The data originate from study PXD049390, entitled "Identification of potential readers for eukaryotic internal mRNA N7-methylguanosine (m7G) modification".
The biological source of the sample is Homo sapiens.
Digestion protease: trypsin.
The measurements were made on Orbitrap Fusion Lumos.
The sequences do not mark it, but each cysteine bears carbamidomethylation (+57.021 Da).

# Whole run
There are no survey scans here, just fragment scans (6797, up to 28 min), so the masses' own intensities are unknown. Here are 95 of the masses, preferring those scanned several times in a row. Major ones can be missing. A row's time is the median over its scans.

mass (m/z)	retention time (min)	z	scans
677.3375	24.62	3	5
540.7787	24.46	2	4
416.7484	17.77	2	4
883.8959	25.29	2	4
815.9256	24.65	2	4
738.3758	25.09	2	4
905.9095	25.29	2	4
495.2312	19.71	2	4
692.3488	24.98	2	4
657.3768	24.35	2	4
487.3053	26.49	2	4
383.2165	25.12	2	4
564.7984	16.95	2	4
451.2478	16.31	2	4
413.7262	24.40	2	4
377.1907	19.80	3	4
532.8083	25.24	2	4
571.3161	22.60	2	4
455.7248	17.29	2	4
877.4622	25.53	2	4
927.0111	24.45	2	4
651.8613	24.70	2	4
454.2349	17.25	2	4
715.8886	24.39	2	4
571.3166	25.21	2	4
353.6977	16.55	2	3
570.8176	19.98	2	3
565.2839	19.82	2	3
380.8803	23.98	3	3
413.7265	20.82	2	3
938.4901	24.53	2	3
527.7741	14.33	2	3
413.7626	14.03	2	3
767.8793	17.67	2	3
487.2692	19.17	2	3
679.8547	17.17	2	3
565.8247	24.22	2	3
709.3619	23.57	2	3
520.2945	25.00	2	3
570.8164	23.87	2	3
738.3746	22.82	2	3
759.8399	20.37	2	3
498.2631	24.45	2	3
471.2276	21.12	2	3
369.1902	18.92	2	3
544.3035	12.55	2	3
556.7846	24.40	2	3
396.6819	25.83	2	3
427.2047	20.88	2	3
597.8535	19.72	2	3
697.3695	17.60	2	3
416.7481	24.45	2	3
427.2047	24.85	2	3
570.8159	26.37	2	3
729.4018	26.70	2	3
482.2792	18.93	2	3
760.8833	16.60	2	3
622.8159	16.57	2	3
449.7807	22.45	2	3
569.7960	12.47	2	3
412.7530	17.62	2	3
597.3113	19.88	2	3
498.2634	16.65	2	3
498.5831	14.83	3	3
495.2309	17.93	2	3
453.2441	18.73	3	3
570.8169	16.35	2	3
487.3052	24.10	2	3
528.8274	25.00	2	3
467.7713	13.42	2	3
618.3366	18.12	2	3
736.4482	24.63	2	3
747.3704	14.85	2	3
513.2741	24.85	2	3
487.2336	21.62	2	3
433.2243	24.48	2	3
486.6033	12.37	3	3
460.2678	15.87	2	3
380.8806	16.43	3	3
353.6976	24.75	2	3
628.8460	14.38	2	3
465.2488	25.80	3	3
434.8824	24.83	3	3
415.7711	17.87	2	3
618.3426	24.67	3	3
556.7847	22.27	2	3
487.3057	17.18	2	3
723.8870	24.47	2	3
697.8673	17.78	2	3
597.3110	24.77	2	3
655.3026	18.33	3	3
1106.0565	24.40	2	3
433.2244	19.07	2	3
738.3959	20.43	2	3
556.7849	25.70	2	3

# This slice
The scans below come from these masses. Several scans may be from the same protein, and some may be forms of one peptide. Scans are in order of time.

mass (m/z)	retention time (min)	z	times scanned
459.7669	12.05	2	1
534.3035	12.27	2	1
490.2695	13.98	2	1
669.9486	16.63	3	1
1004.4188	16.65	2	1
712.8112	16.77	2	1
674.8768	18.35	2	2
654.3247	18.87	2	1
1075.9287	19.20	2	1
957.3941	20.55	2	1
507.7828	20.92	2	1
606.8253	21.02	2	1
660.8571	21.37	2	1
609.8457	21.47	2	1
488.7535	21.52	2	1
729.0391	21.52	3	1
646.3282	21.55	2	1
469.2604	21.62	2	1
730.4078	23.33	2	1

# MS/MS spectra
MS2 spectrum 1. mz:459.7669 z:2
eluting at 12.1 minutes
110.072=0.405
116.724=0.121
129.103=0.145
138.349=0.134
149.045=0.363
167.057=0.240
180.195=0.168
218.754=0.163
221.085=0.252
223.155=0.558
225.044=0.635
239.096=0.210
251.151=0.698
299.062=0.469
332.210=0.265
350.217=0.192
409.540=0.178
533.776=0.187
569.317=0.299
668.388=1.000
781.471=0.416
Assignments:
ion	m/z
y5	569.317
y6	668.388
y7	781.471
b2	251.151
b3	350.217
b3-H2O	332.210
a2	223.155
immonium H	110.072
Best match: HLVVHTGR [0.90]
From: Zinc finger protein PLAGL2 (PLAGL2, Q9UPG8)

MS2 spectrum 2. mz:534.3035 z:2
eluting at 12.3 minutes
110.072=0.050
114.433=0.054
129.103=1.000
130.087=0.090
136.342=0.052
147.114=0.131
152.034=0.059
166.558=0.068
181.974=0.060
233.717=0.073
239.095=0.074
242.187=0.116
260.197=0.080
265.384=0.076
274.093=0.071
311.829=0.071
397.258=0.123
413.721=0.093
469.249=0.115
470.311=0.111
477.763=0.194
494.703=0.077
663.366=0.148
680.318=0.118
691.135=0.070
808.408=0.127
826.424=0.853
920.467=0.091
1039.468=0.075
Assignments:
ion	m/z
y1	147.114
y2	260.197
y3	397.258
y5	663.366
y6	826.424
y6++	413.721
y7++	477.763
b2	242.187
b6	808.408
y1-H2O	129.103
y1-NH3	130.087
y7-NH3++	469.249
immonium H	110.072
Best match: LKYEHHLK [0.99]
From: TATA box-binding protein-associated factor RNA polymerase I subunit D (TAF1D, Q9H5J8)

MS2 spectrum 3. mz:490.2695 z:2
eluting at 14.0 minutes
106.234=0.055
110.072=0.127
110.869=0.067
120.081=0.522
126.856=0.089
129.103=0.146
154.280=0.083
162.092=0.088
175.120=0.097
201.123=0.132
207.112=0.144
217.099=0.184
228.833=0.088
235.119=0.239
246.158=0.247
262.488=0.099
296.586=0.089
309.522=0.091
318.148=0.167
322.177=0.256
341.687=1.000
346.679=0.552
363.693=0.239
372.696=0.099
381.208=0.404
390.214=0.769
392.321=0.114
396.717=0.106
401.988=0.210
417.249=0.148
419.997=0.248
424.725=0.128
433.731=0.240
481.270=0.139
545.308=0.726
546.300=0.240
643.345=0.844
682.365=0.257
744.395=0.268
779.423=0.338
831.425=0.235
Assignments:
ion	m/z
y1	175.120
y2	246.158
y5	545.308
y6	682.365
y6++	341.687
y7	779.423
y7++	390.214
y8++	433.731
b2	201.123
y7-H2O++	381.208
y8-H2O++	424.725
prec-H2O++	481.270
internal-PH	235.119
immonium H	110.072
Best match: ISPHGLEAR [0.99]
From: RING finger and SPRY domain-containing protein 1 (RSPRY1, Q96DX4)
Probably mixed in: FSTPEQAAK/2 at m/z 489.75, with y4 417.249, y6 643.345, y7 744.395, y8 831.425

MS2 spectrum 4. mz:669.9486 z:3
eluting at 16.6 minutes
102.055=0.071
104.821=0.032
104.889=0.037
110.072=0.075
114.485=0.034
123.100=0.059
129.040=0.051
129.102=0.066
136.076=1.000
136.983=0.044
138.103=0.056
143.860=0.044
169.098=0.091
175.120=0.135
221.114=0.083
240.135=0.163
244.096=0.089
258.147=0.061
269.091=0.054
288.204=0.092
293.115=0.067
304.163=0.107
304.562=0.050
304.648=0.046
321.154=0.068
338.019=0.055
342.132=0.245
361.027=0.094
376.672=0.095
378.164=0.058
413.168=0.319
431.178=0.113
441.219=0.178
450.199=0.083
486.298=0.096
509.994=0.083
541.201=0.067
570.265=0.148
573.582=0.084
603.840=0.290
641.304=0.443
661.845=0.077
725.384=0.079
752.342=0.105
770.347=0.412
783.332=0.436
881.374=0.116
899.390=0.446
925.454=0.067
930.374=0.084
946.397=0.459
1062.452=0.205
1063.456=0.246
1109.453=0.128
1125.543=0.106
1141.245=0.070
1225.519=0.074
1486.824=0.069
Assignments:
ion	m/z
y1	175.120
y2	304.163
y3	441.219
y3++	221.114
y4	570.265
y5	641.304
y5++	321.154
y6	770.347
y7	899.390
y7++	450.199
y8	1062.452
y9	1225.519
b5	541.201
b7	783.332
b8	946.397
b9	1109.453
y6-H2O	752.342
y6-H2O++	376.672
y7-H2O	881.374
internal-NE	244.096
internal-YE	293.115
immonium E	102.055
immonium H	110.072
immonium Y	136.076
y8 13C	1063.456
Best match: DSSHNELYYEEAEHER [0.99]
From: Vang-like protein 1 (VANGL1, Q8TAA9)

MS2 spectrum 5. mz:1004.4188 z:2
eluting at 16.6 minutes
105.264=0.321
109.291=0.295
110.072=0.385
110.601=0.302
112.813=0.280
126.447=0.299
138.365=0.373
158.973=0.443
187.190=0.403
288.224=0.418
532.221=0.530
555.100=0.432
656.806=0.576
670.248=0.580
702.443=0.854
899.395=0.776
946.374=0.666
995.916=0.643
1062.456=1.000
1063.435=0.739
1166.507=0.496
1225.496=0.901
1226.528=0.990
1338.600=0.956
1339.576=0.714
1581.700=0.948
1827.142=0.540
Same neutral mass as scan 4, in a different charge state and at about the same time. Shared peaks include scan 4's y7, y8 and y9.
Assignments:
ion	m/z
y7	899.395
y8	1062.456
y9	1225.496
y10	1338.600
y12	1581.700
b6	670.248
b8	946.374
prec-NH3++	995.916
immonium H	110.072
Best match: DSSHNELYYEEAEHER [0.90]
From: Vang-like protein 1 (VANGL1, Q8TAA9)

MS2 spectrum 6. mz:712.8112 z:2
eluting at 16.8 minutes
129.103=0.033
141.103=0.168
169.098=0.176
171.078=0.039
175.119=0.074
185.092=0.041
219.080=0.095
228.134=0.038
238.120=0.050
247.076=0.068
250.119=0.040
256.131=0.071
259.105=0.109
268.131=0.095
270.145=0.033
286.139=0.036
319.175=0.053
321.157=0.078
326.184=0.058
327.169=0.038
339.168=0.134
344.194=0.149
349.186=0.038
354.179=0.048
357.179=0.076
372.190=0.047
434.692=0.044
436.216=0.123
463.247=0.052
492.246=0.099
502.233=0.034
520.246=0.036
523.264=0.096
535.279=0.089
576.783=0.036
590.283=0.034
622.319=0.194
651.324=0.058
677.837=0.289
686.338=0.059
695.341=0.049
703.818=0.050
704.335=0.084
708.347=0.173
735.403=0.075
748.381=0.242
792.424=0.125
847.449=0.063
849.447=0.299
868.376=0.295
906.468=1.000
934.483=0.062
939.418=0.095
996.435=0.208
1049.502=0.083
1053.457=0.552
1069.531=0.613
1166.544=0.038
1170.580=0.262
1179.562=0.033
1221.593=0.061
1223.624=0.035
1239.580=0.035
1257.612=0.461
Assignments:
ion	m/z
y1	175.119
y3	463.247
y6	748.381
y7	847.449
y8	934.483
y9	1049.502
b2	247.076
a2	219.080
Best match: DMEDSVGLDCKR [0.90]
From: Vang-like protein 1 (VANGL1, Q8TAA9)
Probably mixed in: APSTYGGGLSVSSSR/2 at m/z 713.35, with b2 169.098, b3 256.131, y3 349.186, b4 357.179, y4 436.216, b5 520.246, y6 622.319, y7 735.403, y8 792.424, y9 849.447, y10 906.468, y11 1069.531, y12 1170.580, y13 1257.612

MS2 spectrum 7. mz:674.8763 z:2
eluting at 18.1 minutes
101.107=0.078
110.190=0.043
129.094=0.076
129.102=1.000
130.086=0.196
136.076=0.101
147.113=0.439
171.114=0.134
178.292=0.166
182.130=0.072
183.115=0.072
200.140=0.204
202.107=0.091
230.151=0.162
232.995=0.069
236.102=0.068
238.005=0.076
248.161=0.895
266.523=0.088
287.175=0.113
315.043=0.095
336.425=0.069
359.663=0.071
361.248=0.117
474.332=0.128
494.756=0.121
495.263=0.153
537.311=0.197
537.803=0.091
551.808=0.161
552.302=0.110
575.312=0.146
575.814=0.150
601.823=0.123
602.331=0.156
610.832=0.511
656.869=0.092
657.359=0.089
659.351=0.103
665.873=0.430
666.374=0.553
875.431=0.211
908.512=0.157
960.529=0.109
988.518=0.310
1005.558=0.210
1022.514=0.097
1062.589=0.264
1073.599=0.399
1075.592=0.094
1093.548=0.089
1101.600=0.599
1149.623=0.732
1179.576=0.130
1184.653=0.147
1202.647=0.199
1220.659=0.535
Assignments: none
Best match: unknown

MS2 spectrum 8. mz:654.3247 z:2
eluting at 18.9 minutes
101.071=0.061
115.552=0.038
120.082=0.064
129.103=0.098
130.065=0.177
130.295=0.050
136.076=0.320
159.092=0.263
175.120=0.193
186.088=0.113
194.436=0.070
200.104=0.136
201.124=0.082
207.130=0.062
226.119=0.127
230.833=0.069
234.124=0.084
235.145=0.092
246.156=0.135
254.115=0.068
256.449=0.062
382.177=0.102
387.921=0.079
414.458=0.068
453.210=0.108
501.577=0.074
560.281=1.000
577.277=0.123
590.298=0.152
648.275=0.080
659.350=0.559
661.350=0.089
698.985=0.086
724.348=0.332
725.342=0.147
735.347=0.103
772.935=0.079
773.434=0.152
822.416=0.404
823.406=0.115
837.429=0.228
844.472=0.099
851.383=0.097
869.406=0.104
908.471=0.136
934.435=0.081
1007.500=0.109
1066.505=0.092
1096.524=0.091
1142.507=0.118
Assignments:
ion	m/z
y1	175.120
y2	246.156
y5	577.277
y6	724.348
y7	837.429
y8	908.471
y7-CH4SO	773.434
y8-CH4SO	844.472
b3-H2O	254.115
b4-H2O	382.177
b5-H2O	453.210
immonium Q	101.071
immonium F	120.082
Best match: EAAQAIFPSM(+15.99)AR [0.99]
From: Vang-like protein 1 (VANGL1, Q8TAA9)

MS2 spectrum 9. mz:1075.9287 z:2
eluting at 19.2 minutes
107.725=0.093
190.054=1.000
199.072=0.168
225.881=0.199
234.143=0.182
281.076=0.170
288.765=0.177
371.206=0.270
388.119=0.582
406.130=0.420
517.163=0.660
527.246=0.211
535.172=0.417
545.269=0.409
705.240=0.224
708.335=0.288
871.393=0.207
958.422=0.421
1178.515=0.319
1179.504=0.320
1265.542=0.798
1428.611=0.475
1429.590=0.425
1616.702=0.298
Assignments:
ion	m/z
y2	234.143
y3	371.206
y5	545.269
y6	708.335
y7	871.393
y8	958.422
y10	1178.515
y11	1265.542
y12	1428.611
y14	1616.702
b1	190.054
b3	406.130
b4	535.172
b3-H2O	388.119
b4-H2O	517.163
b6-H2O	705.240
Best match: (+42.01)-M(+15.99)DTESTYSGYSYYSSHSK [0.99]
From: Vang-like protein 1 (VANGL1, Q8TAA9)

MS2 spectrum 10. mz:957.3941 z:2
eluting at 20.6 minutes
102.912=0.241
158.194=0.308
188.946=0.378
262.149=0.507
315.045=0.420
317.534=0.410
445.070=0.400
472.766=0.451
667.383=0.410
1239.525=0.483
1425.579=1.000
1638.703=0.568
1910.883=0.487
Assignments:
ion	m/z
y2	262.149
y10	1239.525
y12	1425.579
y14	1638.703
Best match: QM(+15.99)NVGEDLENEDFDSR [0.90]
From: TATA box-binding protein-associated factor RNA polymerase I subunit D (TAF1D, Q9H5J8)

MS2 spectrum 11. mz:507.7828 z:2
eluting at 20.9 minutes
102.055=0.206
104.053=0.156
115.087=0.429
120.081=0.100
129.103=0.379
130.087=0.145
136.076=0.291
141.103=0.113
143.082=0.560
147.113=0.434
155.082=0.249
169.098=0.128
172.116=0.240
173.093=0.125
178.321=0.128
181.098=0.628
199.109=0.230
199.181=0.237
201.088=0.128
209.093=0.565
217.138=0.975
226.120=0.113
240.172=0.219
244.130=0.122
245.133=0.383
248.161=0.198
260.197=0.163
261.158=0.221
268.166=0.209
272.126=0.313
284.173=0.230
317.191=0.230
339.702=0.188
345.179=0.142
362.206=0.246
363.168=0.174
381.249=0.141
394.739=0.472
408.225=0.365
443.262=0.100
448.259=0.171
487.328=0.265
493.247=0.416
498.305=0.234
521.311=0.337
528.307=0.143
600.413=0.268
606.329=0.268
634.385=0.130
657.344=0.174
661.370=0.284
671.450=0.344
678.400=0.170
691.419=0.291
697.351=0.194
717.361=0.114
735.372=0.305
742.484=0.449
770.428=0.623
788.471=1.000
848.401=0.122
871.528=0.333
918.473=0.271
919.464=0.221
Assignments:
ion	m/z
y1	147.113
y2	261.158
y3	408.225
y4	521.311
y6	691.419
y7	788.471
y7++	394.739
y8++	443.262
y1-H2O	129.103
y1-NH3	130.087
y2-NH3	244.130
b2-H2O	209.093
b4-H2O	363.168
a1	102.055
a2	199.109
internal-PGL	268.166
internal-PGLI	381.249
immonium F	120.081
Best match: EPPGLIFNK [0.99]
From: Surfeit locus protein 6 (SURF6, O75683)
Probably mixed in: AAEAAINILK/2 at m/z 507.30, with b2 143.082, y2 260.197, b3 272.126, y4 487.328, y5 600.413, y6 671.450, y7 742.484, y8 871.528

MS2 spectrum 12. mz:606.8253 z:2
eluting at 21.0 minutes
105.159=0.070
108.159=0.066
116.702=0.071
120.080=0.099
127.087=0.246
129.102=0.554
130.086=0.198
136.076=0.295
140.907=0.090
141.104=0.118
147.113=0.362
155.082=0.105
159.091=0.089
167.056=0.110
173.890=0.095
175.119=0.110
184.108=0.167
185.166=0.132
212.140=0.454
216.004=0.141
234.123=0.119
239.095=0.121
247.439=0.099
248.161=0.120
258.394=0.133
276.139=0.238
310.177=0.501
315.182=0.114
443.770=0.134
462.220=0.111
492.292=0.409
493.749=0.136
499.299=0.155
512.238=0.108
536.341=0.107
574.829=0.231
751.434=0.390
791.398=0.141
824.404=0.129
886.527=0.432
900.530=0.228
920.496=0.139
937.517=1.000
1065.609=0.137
Assignments:
ion	m/z
y1	147.113
y2	310.177
y4	536.341
y6	751.434
y7	937.517
y8	1065.609
b2	276.139
b3	462.220
y1-H2O	129.102
y1-NH3	130.086
y7-NH3	920.496
b2-CH4SO	212.140
prec-CH4SO++	574.829
immonium Y	136.076
immonium W	159.091
Best match: M(+15.99)KWTNLLYK [0.99]
From: Surfeit locus protein 6 (SURF6, O75683)

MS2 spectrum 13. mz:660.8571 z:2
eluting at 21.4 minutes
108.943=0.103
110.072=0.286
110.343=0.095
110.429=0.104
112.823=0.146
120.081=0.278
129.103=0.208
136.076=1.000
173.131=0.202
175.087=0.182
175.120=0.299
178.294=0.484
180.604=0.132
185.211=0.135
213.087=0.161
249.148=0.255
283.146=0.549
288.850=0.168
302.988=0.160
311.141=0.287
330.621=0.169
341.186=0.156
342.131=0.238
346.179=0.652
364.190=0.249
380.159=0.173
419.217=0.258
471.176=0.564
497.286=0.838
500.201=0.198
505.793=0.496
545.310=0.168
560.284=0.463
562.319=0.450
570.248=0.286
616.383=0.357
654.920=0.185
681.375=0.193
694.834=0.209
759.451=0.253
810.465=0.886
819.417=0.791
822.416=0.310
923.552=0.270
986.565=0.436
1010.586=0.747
Assignments:
ion	m/z
y1	175.120
y5	616.383
y7	810.465
y8	923.552
y9	1010.586
y9++	505.793
b2	311.141
y9-NH3++	497.286
b3-H2O	380.159
a2	283.146
internal-YSL-H2O	346.179
internal-YSL	364.190
immonium H	110.072
immonium F	120.081
immonium Y	136.076
Best match: FYSLGHLSIQR [0.99]
From: Vang-like protein 1 (VANGL1, Q8TAA9)

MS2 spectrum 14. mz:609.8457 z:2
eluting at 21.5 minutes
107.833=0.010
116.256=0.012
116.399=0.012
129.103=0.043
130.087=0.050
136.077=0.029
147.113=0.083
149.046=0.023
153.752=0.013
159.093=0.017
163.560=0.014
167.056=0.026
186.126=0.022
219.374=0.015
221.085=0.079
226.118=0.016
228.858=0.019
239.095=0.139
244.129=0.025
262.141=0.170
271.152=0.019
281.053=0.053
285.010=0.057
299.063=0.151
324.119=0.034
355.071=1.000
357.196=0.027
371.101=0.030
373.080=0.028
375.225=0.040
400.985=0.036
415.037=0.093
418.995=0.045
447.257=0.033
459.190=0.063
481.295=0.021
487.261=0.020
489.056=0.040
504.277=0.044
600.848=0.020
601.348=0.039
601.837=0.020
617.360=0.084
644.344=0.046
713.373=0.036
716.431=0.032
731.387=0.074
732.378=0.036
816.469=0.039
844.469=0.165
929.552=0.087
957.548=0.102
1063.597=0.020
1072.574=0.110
Assignments:
ion	m/z
y1	147.113
y2	262.141
y3	375.225
b2	271.152
b4	481.295
b6	731.387
b7	844.469
b8	957.548
b9	1072.574
y1-H2O	129.103
y1-NH3	130.087
y2-H2O	244.129
b6-H2O	713.373
b6-H2O++	357.196
a7	816.469
prec-H2O++	600.848
immonium Y	136.077
Best match: RNPIYSLIDK [0.99]
From: TATA box-binding protein-associated factor RNA polymerase I subunit D (TAF1D, Q9H5J8)

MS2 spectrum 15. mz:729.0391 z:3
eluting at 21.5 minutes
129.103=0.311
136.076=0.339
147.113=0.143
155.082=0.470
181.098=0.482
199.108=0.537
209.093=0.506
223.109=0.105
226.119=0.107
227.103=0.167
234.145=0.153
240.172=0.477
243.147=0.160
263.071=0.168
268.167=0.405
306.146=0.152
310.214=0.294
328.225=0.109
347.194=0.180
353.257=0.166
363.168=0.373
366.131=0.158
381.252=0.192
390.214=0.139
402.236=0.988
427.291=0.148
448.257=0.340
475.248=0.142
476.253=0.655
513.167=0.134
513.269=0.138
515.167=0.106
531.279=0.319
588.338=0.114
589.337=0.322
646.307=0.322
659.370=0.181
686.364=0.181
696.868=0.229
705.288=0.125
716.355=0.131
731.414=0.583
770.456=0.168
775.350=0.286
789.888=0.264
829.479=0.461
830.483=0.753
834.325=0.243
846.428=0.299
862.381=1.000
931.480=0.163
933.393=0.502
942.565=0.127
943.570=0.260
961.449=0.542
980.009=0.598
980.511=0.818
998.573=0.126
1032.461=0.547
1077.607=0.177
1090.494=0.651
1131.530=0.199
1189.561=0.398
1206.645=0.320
Assignments:
ion	m/z
y1	147.113
y2	234.145
y4	402.236
y5	531.279
y6	646.307
y7	775.350
y8	862.381
y9	961.449
y10	1090.494
y11	1189.561
y13++	716.355
y14++	789.888
y15++	846.428
y17++	931.480
y18++	980.009
b2	227.103
y1-H2O	129.103
y5-H2O	513.269
b2-H2O	209.093
b3-H2O	306.146
b4-H2O	363.168
b5-H2O	476.253
b6-H2O	589.337
b10-H2O	1077.607
b11-H2O	1206.645
a2	199.108
internal-PG	155.082
internal-NK	243.147
internal-PGL	268.167
internal-PGLI	381.252
internal-FNK	390.214
y18++ 13C	980.511
Best match: EPPGLIFNKVEVSEDEPASK [0.99]
From: Surfeit locus protein 6 (SURF6, O75683)
Probably mixed in: YSDM(+15.99)IVAAIQAEK/2 at m/z 727.86, with y3 347.194, b3 366.131, b4 513.167, y5 588.338, y6 659.370, y8 829.479, y9 942.565

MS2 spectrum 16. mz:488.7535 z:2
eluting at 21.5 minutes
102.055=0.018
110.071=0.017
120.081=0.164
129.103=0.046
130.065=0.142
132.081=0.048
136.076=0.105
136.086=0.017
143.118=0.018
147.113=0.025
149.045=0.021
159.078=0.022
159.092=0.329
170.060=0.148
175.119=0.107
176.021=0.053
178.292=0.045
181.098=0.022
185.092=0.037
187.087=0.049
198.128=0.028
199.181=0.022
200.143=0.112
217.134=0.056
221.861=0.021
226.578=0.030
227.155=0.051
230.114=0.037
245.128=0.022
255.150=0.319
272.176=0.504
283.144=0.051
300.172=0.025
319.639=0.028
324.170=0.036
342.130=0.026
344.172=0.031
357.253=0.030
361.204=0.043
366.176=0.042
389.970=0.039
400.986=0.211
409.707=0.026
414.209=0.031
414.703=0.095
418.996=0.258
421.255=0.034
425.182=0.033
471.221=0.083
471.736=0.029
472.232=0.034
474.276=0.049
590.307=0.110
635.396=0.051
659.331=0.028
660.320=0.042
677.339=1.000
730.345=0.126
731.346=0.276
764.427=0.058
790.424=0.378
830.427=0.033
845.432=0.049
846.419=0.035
Assignments:
ion	m/z
y1	175.119
y2	361.204
y4	590.307
y5	677.339
y6	790.424
b2	300.172
y2-NH3	344.172
y3-NH3	472.232
y5-H2O	659.331
a2	272.176
internal-TQ	230.114
immonium W	159.092
Best match: WLSTQWR [0.99]
From: Vang-like protein 1 (VANGL1, Q8TAA9)

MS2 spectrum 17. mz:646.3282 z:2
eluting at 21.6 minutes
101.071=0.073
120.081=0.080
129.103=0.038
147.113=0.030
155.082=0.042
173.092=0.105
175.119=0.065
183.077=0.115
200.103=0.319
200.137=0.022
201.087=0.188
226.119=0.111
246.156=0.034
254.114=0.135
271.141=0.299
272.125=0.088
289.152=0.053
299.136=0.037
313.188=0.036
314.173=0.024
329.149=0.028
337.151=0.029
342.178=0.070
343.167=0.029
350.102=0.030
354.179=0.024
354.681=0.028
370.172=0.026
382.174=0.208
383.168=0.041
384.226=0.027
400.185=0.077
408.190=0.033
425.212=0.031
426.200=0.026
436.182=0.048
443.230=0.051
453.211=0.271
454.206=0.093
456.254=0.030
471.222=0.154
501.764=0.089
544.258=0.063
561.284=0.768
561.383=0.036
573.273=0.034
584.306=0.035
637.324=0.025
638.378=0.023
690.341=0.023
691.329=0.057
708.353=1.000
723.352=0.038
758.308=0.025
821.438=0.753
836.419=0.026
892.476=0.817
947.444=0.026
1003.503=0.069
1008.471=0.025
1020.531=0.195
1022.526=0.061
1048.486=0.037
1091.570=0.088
Against scan 8, this peptide measures about 15.99 Da lighter. Recurring here: that scan's y1 and y2. Moved by the same mass: scan 8's y5 to 561.284, y6 to 708.353, y7 to 821.438, y8 to 892.476.
Assignments:
ion	m/z
y1	175.119
y2	246.156
y5	561.284
y6	708.353
y6++	354.681
y7	821.438
y8	892.476
y9	1020.531
y10	1091.570
b2	201.087
b3	272.125
b4	400.185
b5	471.222
b6	584.306
y5-NH3	544.258
y6-H2O	690.341
y6-NH3	691.329
y9-NH3	1003.503
y9-H2O++	501.764
b2-H2O	183.077
b3-H2O	254.114
b4-H2O	382.174
b5-H2O	453.211
a2	173.092
a5	443.230
prec-H2O++	637.324
internal-AQ	200.103
internal-AAQ	271.141
internal-QAI	313.188
internal-AAQA	342.178
internal-AQAI	384.226
immonium Q	101.071
immonium F	120.081
Best match: EAAQAIFPSMAR [0.99]
From: Vang-like protein 1 (VANGL1, Q8TAA9)

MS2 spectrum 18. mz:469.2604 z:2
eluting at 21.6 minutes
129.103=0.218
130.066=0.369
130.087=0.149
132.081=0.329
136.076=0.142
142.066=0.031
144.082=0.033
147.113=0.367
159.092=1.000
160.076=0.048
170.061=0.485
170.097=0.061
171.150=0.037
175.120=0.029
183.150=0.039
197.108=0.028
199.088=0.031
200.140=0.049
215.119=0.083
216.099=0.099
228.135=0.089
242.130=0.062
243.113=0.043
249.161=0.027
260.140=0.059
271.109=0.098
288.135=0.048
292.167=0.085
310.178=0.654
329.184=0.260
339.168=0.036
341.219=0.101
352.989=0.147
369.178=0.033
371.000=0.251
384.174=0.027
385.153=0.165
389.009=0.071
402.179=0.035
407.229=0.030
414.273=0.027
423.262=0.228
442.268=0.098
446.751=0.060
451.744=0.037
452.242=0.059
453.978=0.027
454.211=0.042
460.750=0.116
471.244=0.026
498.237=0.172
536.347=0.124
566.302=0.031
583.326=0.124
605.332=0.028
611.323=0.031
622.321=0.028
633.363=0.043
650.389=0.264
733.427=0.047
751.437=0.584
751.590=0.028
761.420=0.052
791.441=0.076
Relative to scan 12, this peptide measures about 275.13 Da lighter. The peaks in common include scan 12's y1, y2, y4 and y6.
Assignments:
ion	m/z
y1	147.113
y2	310.178
y3	423.262
y4	536.347
y5	650.389
y6	751.437
b2	288.135
b3	402.179
y1-H2O	129.103
y1-NH3	130.087
y2-H2O	292.167
y5-NH3	633.363
y6-H2O	733.427
b3-NH3	385.153
b4-NH3	498.237
b5-NH3	611.323
a2	260.140
prec-NH3++	460.750
internal-NL-CO	200.140
internal-TN	216.099
internal-NL	228.135
internal-TNL	329.184
internal-NLL	341.219
internal-TNLL	442.268
immonium Y	136.076
immonium W	159.092
Best match: WTNLLYK [0.99]
From: Surfeit locus protein 6 (SURF6, O75683)

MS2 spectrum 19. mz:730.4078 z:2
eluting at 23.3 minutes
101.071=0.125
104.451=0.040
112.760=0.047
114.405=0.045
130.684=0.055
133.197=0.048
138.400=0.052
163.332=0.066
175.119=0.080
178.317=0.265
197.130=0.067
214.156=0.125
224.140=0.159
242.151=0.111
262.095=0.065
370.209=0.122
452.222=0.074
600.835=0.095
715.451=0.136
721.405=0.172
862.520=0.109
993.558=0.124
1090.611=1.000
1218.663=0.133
Assignments:
ion	m/z
y1	175.119
y6	715.451
y7	862.520
y8	993.558
y9	1090.611
y10	1218.663
b2	242.151
b3	370.209
y10-H2O++	600.835
b2-H2O	224.140
a1	101.071
a2	214.156
prec-H2O++	721.405
Best match: QLQPMFTLQVVR [0.99]
From: Vang-like protein 1 (VANGL1, Q8TAA9)

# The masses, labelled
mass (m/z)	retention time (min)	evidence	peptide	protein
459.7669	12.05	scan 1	HLVVHTGR	PLAGL2
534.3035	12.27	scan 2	LKYEHHLK	TAF1D
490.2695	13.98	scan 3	ISPHGLEAR	RSPRY1
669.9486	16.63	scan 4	DSSHNELYYEEAEHER	VANGL1
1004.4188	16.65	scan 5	DSSHNELYYEEAEHER	VANGL1
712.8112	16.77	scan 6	DMEDSVGLDCKR	VANGL1
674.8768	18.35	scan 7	no label	-
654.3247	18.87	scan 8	EAAQAIFPSM(+15.99)AR	VANGL1
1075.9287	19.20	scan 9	(+42.01)-M(+15.99)DTESTYSGYSYYSSHSK	VANGL1
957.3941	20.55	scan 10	QM(+15.99)NVGEDLENEDFDSR	TAF1D
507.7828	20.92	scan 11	EPPGLIFNK	SURF6
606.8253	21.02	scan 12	M(+15.99)KWTNLLYK	SURF6
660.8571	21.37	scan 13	FYSLGHLSIQR	VANGL1
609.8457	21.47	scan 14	RNPIYSLIDK	TAF1D
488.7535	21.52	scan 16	WLSTQWR	VANGL1
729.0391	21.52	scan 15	EPPGLIFNKVEVSEDEPASK	SURF6
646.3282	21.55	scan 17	EAAQAIFPSMAR	VANGL1
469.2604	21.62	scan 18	WTNLLYK	SURF6
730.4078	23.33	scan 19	QLQPMFTLQVVR	VANGL1

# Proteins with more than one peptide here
- Scans 2, 10 and 14: 3 peptides of TATA box-binding protein-associated factor RNA polymerase I subunit D (TAF1D, Q9H5J8). These scans cover residues 113-122, 167-174 and 179-194 of its 278 residues.
- Scans 4, 5, 6, 8, 9, 13, 16, 17 and 19: 7 peptides of Vang-like protein 1 (VANGL1, Q8TAA9). These scans cover residues 1-18, 98-109, 245-256, 264-274, 337-352, 392-403 and 458-464 of its 524 residues.
- Scans 11, 12, 15 and 18: 4 peptides of Surfeit locus protein 6 (SURF6, O75683). These scans cover residues 194-213 and 268-276 of its 361 residues.